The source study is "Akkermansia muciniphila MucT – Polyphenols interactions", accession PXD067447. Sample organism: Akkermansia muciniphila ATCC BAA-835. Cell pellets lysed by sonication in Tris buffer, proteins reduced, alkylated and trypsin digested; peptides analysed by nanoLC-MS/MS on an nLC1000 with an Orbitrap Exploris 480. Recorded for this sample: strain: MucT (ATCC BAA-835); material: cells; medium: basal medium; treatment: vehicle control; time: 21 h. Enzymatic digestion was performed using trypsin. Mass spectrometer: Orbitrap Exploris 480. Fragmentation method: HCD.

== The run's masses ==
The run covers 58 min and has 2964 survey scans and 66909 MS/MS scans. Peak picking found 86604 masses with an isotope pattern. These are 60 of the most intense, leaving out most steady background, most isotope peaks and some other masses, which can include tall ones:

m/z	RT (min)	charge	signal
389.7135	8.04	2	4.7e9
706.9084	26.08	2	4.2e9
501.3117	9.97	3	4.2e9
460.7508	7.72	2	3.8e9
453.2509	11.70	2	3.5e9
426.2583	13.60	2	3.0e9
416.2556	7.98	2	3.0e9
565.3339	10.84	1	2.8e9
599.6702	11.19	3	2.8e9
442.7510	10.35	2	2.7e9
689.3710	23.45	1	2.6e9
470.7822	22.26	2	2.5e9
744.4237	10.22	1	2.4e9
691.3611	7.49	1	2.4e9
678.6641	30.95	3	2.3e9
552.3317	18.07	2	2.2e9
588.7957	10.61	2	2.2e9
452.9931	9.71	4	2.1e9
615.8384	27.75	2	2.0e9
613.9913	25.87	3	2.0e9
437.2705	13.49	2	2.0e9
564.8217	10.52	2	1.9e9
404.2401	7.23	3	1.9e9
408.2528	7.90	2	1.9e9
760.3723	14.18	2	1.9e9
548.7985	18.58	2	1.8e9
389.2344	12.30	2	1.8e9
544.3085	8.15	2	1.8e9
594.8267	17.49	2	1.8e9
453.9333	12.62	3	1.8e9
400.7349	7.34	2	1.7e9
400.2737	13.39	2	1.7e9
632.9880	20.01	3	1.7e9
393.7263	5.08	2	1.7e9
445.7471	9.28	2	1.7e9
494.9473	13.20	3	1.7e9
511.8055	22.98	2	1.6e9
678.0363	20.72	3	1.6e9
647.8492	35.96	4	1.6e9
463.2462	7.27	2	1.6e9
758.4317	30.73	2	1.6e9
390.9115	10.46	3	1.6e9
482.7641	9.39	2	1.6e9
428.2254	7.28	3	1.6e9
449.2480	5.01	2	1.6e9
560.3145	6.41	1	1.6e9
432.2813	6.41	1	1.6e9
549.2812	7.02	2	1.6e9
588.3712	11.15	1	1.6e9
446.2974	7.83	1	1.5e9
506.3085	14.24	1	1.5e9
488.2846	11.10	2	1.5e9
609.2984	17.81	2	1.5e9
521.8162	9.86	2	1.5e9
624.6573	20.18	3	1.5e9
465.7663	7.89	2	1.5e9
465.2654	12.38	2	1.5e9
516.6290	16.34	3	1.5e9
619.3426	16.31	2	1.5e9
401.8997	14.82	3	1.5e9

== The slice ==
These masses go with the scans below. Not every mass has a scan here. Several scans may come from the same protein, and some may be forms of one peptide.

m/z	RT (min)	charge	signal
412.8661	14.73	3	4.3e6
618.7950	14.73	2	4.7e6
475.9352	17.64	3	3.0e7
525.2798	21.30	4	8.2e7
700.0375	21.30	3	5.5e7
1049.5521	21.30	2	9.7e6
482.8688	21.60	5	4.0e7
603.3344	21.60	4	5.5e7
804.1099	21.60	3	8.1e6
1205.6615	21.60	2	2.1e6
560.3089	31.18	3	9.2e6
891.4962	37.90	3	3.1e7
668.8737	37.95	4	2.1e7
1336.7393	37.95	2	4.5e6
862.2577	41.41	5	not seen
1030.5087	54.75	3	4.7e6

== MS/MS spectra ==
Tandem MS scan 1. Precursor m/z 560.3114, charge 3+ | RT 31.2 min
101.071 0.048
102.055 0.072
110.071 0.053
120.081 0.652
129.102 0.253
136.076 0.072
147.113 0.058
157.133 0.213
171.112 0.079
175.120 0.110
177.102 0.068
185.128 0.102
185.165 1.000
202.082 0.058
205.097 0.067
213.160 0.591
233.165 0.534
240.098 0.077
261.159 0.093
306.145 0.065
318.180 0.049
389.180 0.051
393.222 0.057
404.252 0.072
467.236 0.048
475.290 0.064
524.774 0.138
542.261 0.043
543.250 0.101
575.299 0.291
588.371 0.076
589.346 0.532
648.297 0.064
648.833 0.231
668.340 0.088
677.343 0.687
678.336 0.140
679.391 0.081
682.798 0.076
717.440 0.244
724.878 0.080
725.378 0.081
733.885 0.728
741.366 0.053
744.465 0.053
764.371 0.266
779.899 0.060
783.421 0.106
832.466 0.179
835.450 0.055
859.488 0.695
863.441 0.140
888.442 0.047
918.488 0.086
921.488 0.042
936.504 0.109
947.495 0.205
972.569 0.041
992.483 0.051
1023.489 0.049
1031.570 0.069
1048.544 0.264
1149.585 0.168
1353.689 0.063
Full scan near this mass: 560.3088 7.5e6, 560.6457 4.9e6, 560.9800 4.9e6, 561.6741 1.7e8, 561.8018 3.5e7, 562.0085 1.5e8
Fragment matches: 175.120 = y1, 393.222 = y3, 589.346 = y5, 717.440 = y6, 832.466 = y7, 947.495 = y8, 1048.544 = y9, 524.774 = y9^2, 1149.585 = y10, 575.299 = y10^2, 648.833 = y11^2, 1353.689 = y12, 677.343 = y12^2, 733.885 = y13^2, 783.421 = y14^2, 213.160 = b2, 668.340 = y12-18^2, 724.878 = y13-18^2, 725.378 = y13-17^2, 185.165 = a2, 171.112 = int(IG), 177.102 = int(GF-28), 205.097 = int(GF), 306.145 = int(GFT), 318.180 = int(IGF), 120.081 = Imm-F
Plausible peptides: {"IVIGFTTDDKPVFAR": 0.99}
Likely also present: FINGVLAGISK (2+), giving 147.113 = y1, 261.159 = b2, 404.252 = y4, 475.290 = y5, 588.371 = y6, 744.465 = y8

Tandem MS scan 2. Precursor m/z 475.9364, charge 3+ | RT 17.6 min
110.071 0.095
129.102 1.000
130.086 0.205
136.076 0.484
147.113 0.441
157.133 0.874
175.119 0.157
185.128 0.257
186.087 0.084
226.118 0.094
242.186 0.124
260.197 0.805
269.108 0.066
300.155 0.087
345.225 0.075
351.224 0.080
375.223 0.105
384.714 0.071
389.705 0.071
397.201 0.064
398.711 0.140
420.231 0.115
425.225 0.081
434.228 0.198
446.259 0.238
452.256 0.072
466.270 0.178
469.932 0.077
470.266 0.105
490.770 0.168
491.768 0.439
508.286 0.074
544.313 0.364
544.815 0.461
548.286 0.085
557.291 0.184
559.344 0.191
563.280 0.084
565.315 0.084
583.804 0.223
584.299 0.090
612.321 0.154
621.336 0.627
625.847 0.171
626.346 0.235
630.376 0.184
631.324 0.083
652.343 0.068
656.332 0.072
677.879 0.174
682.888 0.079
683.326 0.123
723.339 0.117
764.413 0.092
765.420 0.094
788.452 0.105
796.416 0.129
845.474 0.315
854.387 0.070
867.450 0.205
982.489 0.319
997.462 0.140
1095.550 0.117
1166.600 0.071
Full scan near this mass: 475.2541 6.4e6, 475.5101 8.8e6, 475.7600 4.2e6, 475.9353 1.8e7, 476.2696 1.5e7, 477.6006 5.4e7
Fragment matches: 147.113 = y1, 260.197 = y2, 375.223 = y3, 446.259 = y4, 559.344 = y5, 630.376 = y6, 788.452 = y8, 845.474 = y9, 491.768 = y10^2, 557.291 = y11^2, 621.336 = y12^2, 677.879 = y13^2, 452.256 = y13^3, 185.128 = b2, 796.416 = b8, 398.711 = b8^2, 867.450 = b9, 434.228 = b9^2, 490.770 = b10^2, 1166.600 = b12, 583.804 = b12^2, 129.102 = y1-18, 130.086 = y1-17, 242.186 = y2-18, 548.286 = y11-18^2, 389.705 = b8-18^2, 425.225 = b9-18^2, 157.133 = a2, 469.932 = precursor-18^3, 269.108 = int(MH), 300.155 = int(LAD), 397.201 = int(KMH), 110.071 = Imm-H, 470.266 = precursor-18^3+i
Plausible peptides: {"ALKMHGGTALADLK": 0.99}
Likely also present: ISVKTEDGSYLGR (3+), giving 175.119 = y1, 345.225 = y3, 508.286 = y4, 652.343 = y6, 997.462 = y9

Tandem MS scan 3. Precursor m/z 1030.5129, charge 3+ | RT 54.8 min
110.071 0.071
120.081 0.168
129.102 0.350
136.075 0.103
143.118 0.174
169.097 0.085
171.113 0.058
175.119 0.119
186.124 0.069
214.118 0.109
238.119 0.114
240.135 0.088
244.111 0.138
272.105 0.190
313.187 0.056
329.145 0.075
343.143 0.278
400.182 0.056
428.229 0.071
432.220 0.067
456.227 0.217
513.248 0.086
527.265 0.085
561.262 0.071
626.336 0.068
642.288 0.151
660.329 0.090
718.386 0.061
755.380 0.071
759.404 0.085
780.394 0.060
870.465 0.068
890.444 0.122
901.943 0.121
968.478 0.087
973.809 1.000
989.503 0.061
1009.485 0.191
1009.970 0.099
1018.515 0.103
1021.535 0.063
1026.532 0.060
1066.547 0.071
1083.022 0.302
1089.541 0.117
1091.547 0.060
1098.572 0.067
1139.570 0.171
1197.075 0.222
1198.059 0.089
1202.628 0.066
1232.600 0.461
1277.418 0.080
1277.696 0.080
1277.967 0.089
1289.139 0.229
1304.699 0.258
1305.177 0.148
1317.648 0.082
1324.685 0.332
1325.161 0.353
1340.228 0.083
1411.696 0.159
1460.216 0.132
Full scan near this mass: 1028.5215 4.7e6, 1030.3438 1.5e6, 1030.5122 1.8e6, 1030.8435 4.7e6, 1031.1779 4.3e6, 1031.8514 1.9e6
Fragment matches: 175.119 = y1, 432.220 = y4, 561.262 = y5, 660.329 = y6, 759.404 = y7, 890.444 = y8, 1018.515 = y9, 1089.541 = y10, 1202.628 = y11, 1317.648 = y12, 780.394 = y15^2, 901.943 = y18^2, 1009.485 = y20^2, 1083.022 = y21^2, 1139.570 = y22^2, 1197.075 = y23^2, 1232.600 = y24^2, 1289.139 = y25^2, 1411.696 = y27^2, 1460.216 = y28^2, 973.809 = y28^3, 171.113 = b2, 513.248 = b5, 626.336 = b6, 1091.547 = b22-18^2, 143.118 = a2, 313.187 = int(LAQ), 343.143 = int(PC[Propionamide]A), 456.227 = int(IPC[Propionamide]A), 527.265 = int(PC[Propionamide]AIA), 120.081 = Imm-F
Plausible peptides: {"GIPC[Propionamide]AIADIFSQGGEGGKDLAQMVVEAADR": 0.70, "something unlisted": 0.30}

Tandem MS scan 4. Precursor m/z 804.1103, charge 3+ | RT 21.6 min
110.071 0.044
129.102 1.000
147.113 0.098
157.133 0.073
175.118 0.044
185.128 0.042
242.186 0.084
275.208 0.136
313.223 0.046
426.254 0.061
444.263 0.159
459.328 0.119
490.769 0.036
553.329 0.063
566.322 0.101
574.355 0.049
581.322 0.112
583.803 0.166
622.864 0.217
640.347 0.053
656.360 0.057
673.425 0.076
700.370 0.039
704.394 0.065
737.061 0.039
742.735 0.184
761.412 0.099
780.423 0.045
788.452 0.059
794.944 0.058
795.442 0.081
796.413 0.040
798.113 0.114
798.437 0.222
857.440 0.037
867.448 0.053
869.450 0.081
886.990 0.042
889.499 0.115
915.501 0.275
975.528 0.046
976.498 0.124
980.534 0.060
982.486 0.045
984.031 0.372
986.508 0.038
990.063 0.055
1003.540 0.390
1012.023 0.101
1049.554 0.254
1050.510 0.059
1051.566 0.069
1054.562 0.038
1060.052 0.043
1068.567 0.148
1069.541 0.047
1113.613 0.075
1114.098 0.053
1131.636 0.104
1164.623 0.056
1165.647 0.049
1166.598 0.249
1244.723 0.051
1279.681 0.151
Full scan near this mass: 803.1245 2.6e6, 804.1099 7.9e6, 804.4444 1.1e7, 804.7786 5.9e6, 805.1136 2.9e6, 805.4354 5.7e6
Against scan 2, this peptide measures about 984.52 Da heavier. Recurring here: scan 2's b2, b8, b9, b10^2, b12, b12^2 and y1. Moved by the same mass, divided by the ion's charge: that scan's y2 to 1244.723 (y11 here), y10^2 to 984.031 (y19^2 here), y11^2 to 1049.554 (y20^2 here).
Fragment matches: 147.113 = y1, 275.208 = y2, 459.328 = y4, 574.355 = y5, 673.425 = y6, 788.452 = y7, 889.499 = y8, 1003.540 = y9, 1131.636 = y10, 566.322 = y10^2, 1244.723 = y11, 622.864 = y11^2, 886.990 = y17^2, 915.501 = y18^2, 984.031 = y19^2, 1049.554 = y20^2, 742.735 = y21^3, 185.128 = b2, 313.223 = b3, 444.263 = b4, 581.322 = b5, 796.413 = b8, 867.448 = b9, 980.534 = b10, 490.769 = b10^2, 1051.566 = b11, 1166.598 = b12, 583.803 = b12^2, 1279.681 = b13, 640.347 = b13^2, 704.394 = b14^2, 761.412 = b15^2, 869.450 = b17^2, 976.498 = b19^2, 1012.023 = b20^2, 1068.567 = b21^2, 129.102 = y1-18, 986.508 = y9-17, 426.254 = b4-18, 1060.052 = b21-17^2, 157.133 = a2, 553.329 = a5, 798.437 = precursor-17^3, 242.186 = int(LK), 110.071 = Imm-H
Plausible peptides: {"ALKMHGGTALADLKNTDVDALKK": 0.99}

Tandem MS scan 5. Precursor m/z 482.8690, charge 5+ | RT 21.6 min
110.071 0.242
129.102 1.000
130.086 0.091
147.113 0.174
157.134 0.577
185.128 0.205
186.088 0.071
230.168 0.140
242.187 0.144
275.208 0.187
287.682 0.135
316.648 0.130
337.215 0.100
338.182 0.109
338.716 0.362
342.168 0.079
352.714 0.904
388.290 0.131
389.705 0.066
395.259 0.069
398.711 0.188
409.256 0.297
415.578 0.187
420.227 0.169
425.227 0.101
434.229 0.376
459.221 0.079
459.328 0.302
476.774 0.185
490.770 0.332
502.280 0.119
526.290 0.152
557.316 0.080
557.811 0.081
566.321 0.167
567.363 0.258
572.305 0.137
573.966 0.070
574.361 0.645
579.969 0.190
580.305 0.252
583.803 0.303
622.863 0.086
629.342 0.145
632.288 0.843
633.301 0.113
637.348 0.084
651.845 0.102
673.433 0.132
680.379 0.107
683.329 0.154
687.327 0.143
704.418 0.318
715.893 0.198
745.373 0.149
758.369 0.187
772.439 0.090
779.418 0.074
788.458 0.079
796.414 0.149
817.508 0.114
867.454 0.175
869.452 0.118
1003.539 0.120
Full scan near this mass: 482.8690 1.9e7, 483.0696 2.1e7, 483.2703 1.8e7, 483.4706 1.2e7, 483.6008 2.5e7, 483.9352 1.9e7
The same neutral mass as scan 4, in a different charge state and at about the same time. Recurring here: that scan's y1, y2, y4, y5, y7, y9, y10^2 and y11^2.
Fragment matches: 147.113 = y1, 275.208 = y2, 388.290 = y3, 459.328 = y4, 230.168 = y4^2, 574.361 = y5, 287.682 = y5^2, 337.215 = y6^2, 788.458 = y7, 1003.539 = y9, 502.280 = y9^2, 566.321 = y10^2, 622.863 = y11^2, 415.578 = y11^3, 680.379 = y12^2, 715.893 = y13^2, 772.439 = y14^2, 185.128 = b2, 796.414 = b8, 398.711 = b8^2, 867.454 = b9, 434.229 = b9^2, 490.770 = b10^2, 526.290 = b11^2, 583.803 = b12^2, 869.452 = b17^2, 579.969 = b17^3, 129.102 = y1-18, 130.086 = y1-17, 557.316 = y10-18^2, 557.811 = y10-17^2, 389.705 = b8-18^2, 425.227 = b9-18^2, 157.134 = a2, 242.187 = int(LK), 459.221 = int(KNTD), 110.071 = Imm-H, 580.305 = b17^3+i
Plausible peptides: {"ALKMHGGTALADLKNTDVDALKK": 0.99}
Likely also present: PRLSIHLPDGSEK (3+), giving 567.363 = b5, 632.288 = y6, 704.418 = b6, 745.373 = y7, 817.508 = b7

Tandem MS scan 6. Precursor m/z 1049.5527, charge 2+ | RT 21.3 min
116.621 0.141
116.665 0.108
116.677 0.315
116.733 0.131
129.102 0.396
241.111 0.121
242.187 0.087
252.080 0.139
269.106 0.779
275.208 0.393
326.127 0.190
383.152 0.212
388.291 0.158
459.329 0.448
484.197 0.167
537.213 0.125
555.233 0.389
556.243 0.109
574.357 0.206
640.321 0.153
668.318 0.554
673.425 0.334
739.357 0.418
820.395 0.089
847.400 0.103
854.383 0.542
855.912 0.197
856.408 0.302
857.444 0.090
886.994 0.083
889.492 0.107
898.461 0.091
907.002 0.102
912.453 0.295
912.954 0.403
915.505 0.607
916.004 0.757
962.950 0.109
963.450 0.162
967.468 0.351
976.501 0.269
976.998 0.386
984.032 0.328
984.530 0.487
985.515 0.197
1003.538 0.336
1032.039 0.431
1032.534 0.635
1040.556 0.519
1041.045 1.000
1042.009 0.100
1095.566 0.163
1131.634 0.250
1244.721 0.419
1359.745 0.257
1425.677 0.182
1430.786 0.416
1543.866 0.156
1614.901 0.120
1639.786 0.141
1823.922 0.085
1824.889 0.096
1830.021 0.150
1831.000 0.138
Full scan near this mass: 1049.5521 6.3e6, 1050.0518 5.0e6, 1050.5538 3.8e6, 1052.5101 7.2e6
Relative to scan 5, this peptide measures about 312.22 Da lighter. Recurring here: scan 5's y2, y3, y4, y5 and y9. Moved by the same mass: scan 5's b8 to 484.197 (b5 here), b9 to 555.233 (b6 here).
Fragment matches: 275.208 = y2, 388.291 = y3, 459.329 = y4, 574.357 = y5, 673.425 = y6, 889.492 = y8, 1003.538 = y9, 1131.634 = y10, 1244.721 = y11, 1359.745 = y12, 1430.786 = y13, 1543.866 = y14, 1614.901 = y15, 886.994 = y17^2, 1830.021 = y18, 915.505 = y18^2, 984.032 = y19^2, 269.106 = b2, 326.127 = b3, 383.152 = b4, 484.197 = b5, 555.233 = b6, 668.318 = b7, 739.357 = b8, 854.383 = b9, 967.468 = b10, 1095.566 = b11, 1425.677 = b14, 1639.786 = b16, 820.395 = b16^2, 855.912 = b17^2, 1823.922 = b18, 912.453 = b18^2, 976.501 = b19^2, 129.102 = y1-18, 907.002 = y18-17^2, 847.400 = b17-17^2, 241.111 = a2, 640.321 = a7, 1040.556 = precursor-18^2, 1041.045 = precursor-17^2, 242.187 = int(LK), 856.408 = b17^2+i, 912.954 = b18^2+i, 916.004 = y18^2+i, 976.998 = b19^2+i, 984.530 = y19^2+i
Plausible peptides: {"MHGGTALADLKNTDVDALKK": 0.99}

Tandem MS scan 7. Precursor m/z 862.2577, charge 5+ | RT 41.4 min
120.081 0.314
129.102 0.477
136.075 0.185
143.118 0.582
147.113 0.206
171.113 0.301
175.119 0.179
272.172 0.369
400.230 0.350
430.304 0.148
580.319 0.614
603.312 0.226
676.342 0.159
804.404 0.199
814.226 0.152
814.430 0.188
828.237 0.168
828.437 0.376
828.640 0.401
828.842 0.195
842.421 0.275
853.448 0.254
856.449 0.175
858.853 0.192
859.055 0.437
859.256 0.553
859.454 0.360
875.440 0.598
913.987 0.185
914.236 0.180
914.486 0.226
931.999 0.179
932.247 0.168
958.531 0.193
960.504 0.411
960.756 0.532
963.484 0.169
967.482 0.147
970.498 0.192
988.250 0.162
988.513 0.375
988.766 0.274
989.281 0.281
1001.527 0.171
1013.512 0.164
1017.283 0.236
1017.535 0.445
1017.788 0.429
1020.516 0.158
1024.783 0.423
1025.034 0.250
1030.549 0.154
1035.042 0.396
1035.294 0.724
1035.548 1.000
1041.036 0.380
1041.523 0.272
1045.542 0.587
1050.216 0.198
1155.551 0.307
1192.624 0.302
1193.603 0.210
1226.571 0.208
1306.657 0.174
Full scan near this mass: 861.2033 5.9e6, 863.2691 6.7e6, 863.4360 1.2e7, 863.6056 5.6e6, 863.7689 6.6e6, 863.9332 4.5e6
Fragment matches: 147.113 = y1, 430.304 = y4, 580.319 = y10^2, 842.421 = y14^2, 963.484 = y16^2, 828.237 = y37^5, 171.113 = b2, 1020.516 = b10, 1050.216 = b29^3, 129.102 = y1-18, 143.118 = a2, 858.853 = precursor-17^5, 120.081 = Imm-F, 136.075 = Imm-Y, 828.437 = y37^5+i, 828.640 = y37^5+2i, 828.842 = y37^5+3i, 859.055 = precursor-17^5+i, 859.256 = precursor-17^5+2i, 859.454 = precursor-17^5+3i
Plausible peptides: {"GLANLDAHLDAAAHYKRPVVVAVNKFFDDSREELDAIVK": 0.60, "something unlisted": 0.40}

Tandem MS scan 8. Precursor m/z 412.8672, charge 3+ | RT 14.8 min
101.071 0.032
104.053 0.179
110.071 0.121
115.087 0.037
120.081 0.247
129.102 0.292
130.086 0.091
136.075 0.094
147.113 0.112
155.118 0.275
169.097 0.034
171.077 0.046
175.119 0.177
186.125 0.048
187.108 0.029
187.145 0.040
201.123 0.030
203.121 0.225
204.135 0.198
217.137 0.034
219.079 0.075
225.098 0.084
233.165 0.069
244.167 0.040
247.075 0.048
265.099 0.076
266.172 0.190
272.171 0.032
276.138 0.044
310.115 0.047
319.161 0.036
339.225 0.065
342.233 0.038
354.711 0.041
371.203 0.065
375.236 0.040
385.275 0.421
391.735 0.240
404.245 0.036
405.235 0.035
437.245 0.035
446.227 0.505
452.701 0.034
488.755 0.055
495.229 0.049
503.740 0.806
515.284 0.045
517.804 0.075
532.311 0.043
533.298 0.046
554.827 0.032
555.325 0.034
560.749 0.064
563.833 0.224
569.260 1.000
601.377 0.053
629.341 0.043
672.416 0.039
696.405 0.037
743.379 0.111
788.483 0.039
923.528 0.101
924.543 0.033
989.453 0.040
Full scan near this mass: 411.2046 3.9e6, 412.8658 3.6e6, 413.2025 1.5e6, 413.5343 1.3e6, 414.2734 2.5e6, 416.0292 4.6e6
Fragment matches: 175.119 = y1, 375.236 = y3, 266.172 = y4^2, 446.227 = y7^2, 503.740 = y8^2, 569.260 = y9^2, 629.341 = y5-17, 743.379 = y6-17, 989.453 = y8-17, 495.229 = y8-17^2, 560.749 = y9-17^2, 203.121 = a2, 201.123 = int(SL), 219.079 = int(MD-28), 247.075 = int(MD), 104.053 = Imm-M
Plausible peptides: {"VMDMNDRSLR": 0.99}

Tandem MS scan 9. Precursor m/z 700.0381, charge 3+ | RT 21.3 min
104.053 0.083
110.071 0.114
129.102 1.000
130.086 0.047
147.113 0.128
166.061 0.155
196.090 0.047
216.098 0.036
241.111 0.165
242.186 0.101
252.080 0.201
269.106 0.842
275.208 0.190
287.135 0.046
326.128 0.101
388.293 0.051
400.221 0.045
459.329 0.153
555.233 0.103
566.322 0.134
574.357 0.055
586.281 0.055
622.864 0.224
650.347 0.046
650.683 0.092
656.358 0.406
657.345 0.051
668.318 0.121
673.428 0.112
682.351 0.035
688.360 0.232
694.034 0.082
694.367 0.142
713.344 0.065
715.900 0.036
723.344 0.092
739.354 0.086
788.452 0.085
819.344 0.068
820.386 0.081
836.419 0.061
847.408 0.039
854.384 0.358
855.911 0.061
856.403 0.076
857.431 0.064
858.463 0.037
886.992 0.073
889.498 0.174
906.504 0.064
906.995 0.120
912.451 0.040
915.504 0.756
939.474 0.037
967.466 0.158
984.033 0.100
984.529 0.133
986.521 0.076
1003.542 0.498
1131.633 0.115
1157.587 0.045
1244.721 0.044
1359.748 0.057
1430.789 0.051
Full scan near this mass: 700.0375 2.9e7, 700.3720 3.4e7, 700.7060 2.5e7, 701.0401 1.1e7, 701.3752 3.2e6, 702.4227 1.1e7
The same neutral mass as scan 6, in a different charge state and at about the same time. The peaks in common include scan 6's y9, y10, y11, y12, y13, y17^2, y18^2 and y19^2.
Fragment matches: 147.113 = y1, 275.208 = y2, 388.293 = y3, 459.329 = y4, 574.357 = y5, 673.428 = y6, 788.452 = y7, 889.498 = y8, 1003.542 = y9, 1131.633 = y10, 566.322 = y10^2, 1244.721 = y11, 622.864 = y11^2, 1359.748 = y12, 1430.789 = y13, 715.900 = y13^2, 886.992 = y17^2, 915.504 = y18^2, 984.033 = y19^2, 656.358 = y19^3, 269.106 = b2, 326.128 = b3, 555.233 = b6, 668.318 = b7, 739.354 = b8, 854.384 = b9, 967.466 = b10, 713.344 = b14^2, 820.386 = b16^2, 855.911 = b17^2, 912.451 = b18^2, 129.102 = y1-18, 130.086 = y1-17, 986.521 = y9-17, 906.504 = y18-18^2, 906.995 = y18-17^2, 241.111 = a2, 939.474 = a10, 694.034 = precursor-18^3, 694.367 = precursor-17^3, 216.098 = int(NT), 242.186 = int(LK), 287.135 = int(GGTA), 104.053 = Imm-M, 110.071 = Imm-H, 984.529 = y19^2+i
Plausible peptides: {"MHGGTALADLKNTDVDALKK": 0.99}

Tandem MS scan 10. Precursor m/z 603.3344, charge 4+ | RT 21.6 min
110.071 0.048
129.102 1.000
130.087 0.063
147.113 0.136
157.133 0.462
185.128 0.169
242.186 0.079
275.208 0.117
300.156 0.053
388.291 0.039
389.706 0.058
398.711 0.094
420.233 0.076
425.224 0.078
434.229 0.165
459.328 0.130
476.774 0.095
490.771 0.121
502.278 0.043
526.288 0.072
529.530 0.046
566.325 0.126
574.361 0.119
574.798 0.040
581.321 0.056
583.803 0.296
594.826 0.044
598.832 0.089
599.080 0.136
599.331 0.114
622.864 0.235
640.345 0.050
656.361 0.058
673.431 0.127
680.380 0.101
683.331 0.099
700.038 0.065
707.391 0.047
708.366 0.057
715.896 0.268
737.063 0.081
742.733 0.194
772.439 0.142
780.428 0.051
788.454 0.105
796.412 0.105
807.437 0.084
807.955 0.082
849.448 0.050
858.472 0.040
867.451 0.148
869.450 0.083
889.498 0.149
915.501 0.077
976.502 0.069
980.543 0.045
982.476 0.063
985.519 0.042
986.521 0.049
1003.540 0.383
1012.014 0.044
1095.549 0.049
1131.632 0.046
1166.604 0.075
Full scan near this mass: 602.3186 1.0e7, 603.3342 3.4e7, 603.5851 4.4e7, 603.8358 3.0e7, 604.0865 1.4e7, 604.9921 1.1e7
Same neutral mass as scan 5, at another charge and at about the same time. Shared peaks include scan 5's y7, y9, y9^2, y10^2, y11^2, y12^2, y13^2 and y14^2.
Fragment matches: 147.113 = y1, 275.208 = y2, 388.291 = y3, 459.328 = y4, 574.361 = y5, 673.431 = y6, 788.454 = y7, 889.498 = y8, 1003.540 = y9, 502.278 = y9^2, 1131.632 = y10, 566.325 = y10^2, 622.864 = y11^2, 680.380 = y12^2, 715.896 = y13^2, 772.439 = y14^2, 807.955 = y15^2, 858.472 = y16^2, 915.501 = y18^2, 656.361 = y19^3, 700.038 = y20^3, 742.733 = y21^3, 780.428 = y22^3, 185.128 = b2, 581.321 = b5, 796.412 = b8, 398.711 = b8^2, 867.451 = b9, 434.229 = b9^2, 980.543 = b10, 490.771 = b10^2, 526.288 = b11^2, 1166.604 = b12, 583.803 = b12^2, 640.345 = b13^2, 869.450 = b17^2, 976.502 = b19^2, 1012.014 = b20^2, 129.102 = y1-18, 130.087 = y1-17, 986.521 = y9-17, 707.391 = y13-17^2, 389.706 = b8-18^2, 849.448 = b9-18, 425.224 = b9-18^2, 574.798 = b12-18^2, 157.133 = a2, 598.832 = precursor-18^4, 599.080 = precursor-17^4, 242.186 = int(LK), 300.156 = int(LAD), 110.071 = Imm-H, 599.331 = precursor-17^4+i
Plausible peptides: {"ALKMHGGTALADLKNTDVDALKK": 0.99}

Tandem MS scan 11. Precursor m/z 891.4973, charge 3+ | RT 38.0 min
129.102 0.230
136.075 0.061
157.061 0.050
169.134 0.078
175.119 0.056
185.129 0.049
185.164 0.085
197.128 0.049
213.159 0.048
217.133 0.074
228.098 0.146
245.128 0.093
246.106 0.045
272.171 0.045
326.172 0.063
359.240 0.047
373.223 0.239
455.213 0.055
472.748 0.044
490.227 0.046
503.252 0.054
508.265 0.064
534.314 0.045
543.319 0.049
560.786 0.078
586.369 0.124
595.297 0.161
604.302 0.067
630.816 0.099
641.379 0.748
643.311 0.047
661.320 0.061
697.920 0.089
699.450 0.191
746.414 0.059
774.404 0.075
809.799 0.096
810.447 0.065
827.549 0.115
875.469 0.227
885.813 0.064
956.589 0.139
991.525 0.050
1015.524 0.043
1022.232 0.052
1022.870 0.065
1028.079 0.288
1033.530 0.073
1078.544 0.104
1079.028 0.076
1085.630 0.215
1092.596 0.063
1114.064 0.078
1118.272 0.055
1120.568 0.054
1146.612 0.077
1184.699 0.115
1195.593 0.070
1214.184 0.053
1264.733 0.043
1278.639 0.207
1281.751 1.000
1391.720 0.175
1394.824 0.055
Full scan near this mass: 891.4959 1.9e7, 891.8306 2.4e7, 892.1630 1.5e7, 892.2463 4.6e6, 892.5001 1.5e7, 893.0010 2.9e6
Fragment matches: 175.119 = y1, 359.240 = y3, 586.369 = y5, 699.450 = y6, 827.549 = y7, 956.589 = y8, 1085.630 = y9, 543.319 = y9^2, 1184.699 = y10, 1281.751 = y11, 641.379 = y11^2, 1394.824 = y12, 697.920 = y12^2, 1028.079 = y18^2, 246.106 = b3, 490.227 = b5, 991.525 = b9, 1120.568 = b10, 560.786 = b10^2, 604.302 = b11^2, 1278.639 = b12, 1391.720 = b13, 534.314 = y9-18^2, 1264.733 = y11-17, 157.061 = b2-18, 228.098 = b3-18, 810.447 = b8-18, 595.297 = b11-18^2, 630.816 = b12-18^2, 885.813 = precursor-17^3, 169.134 = int(PV-28), 185.129 = int(AL), 197.128 = int(PV), 217.133 = int(PF-28), 245.128 = int(PF), 326.172 = int(PVE), 373.223 = int(PFK), 455.213 = int(PVEE), 503.252 = int(PLYE), 661.320 = int(PLYESA), 136.075 = Imm-Y
Plausible peptides: {"SSAPFKPLYESALPVEEKLNIIAR": 0.99}

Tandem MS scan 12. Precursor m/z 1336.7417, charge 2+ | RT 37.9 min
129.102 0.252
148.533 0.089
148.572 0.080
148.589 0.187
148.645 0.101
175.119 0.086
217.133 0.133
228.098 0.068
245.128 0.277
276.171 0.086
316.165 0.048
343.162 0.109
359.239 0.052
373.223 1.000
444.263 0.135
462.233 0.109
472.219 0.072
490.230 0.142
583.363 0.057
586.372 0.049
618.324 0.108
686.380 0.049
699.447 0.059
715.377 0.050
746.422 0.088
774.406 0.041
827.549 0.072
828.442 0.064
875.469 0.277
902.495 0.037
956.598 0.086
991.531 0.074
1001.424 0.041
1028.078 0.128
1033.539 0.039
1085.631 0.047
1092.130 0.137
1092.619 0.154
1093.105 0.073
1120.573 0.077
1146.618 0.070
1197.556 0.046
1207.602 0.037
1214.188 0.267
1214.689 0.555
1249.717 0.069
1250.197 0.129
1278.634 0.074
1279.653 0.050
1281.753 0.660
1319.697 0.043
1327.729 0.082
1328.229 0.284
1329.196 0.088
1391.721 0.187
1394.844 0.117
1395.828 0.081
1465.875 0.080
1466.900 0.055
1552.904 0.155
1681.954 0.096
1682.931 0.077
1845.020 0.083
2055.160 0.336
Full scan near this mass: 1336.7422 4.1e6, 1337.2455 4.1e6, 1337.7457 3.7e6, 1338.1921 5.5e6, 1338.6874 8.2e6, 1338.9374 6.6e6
Same neutral mass as scan 11, at another charge and at about the same time. Shared peaks include scan 11's y5, y6, y7, y8, y9, y11, y12 and y18^2.
Fragment matches: 175.119 = y1, 359.239 = y3, 586.372 = y5, 699.447 = y6, 827.549 = y7, 956.598 = y8, 1085.631 = y9, 1281.753 = y11, 1394.844 = y12, 1465.875 = y13, 1552.904 = y14, 1681.954 = y15, 1845.020 = y16, 2055.160 = y18, 1028.078 = y18^2, 1092.130 = y19^2, 1214.188 = y21^2, 1249.717 = y22^2, 343.162 = b4, 490.230 = b5, 618.324 = b6, 715.377 = b7, 991.531 = b9, 1120.573 = b10, 1207.602 = b11, 1278.634 = b12, 1391.721 = b13, 228.098 = b3-18, 472.219 = b5-18, 462.233 = a5, 1327.729 = precursor-18^2, 1328.229 = precursor-17^2, 217.133 = int(PF-28), 245.128 = int(PF), 276.171 = int(FK), 316.165 = int(APF), 373.223 = int(PFK), 444.263 = int(APFK), 583.363 = int(PFKPL), 746.422 = int(PFKPLY), 1214.689 = y21^2+i
Plausible peptides: {"SSAPFKPLYESALPVEEKLNIIAR": 0.99}

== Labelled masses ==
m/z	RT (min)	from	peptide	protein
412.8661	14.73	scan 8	VMDMNDRSLR	fhs
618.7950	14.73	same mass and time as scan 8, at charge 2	VMDMNDRSLR	fhs
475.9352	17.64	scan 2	ALKMHGGTALADLK	fhs
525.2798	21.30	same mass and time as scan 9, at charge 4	MHGGTALADLKNTDVDALKK	fhs
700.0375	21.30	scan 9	MHGGTALADLKNTDVDALKK	fhs
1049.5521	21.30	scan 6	MHGGTALADLKNTDVDALKK	fhs
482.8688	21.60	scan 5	ALKMHGGTALADLKNTDVDALKK	fhs
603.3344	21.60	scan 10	ALKMHGGTALADLKNTDVDALKK	fhs
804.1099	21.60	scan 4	ALKMHGGTALADLKNTDVDALKK	fhs
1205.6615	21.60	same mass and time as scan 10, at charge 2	ALKMHGGTALADLKNTDVDALKK	fhs
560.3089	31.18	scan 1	IVIGFTTDDKPVFAR	fhs
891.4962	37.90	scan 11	SSAPFKPLYESALPVEEKLNIIAR	fhs
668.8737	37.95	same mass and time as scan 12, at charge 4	SSAPFKPLYESALPVEEKLNIIAR	fhs
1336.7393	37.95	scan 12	SSAPFKPLYESALPVEEKLNIIAR	fhs
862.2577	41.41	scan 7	GLANLDAHLDAAAHYKRPVVVAVNKFFDDSREELDAIVK (uncertain)	fhs, if the peptide is right
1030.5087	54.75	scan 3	GIPC[Propionamide]AIADIFSQGGEGGKDLAQMVVEAADR (uncertain)	fhs, if the peptide is right

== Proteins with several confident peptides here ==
- Scans 1, 2, 4, 5, 6, 8, 9, 10, 11 and 12: 6 peptides of Formate--tetrahydrofolate ligase (fhs, B2UN63). These scans cover residues 170-179, 224-238, 335-357 and 432-455 of its 557 residues. Scans 3 and 7 may belong here too.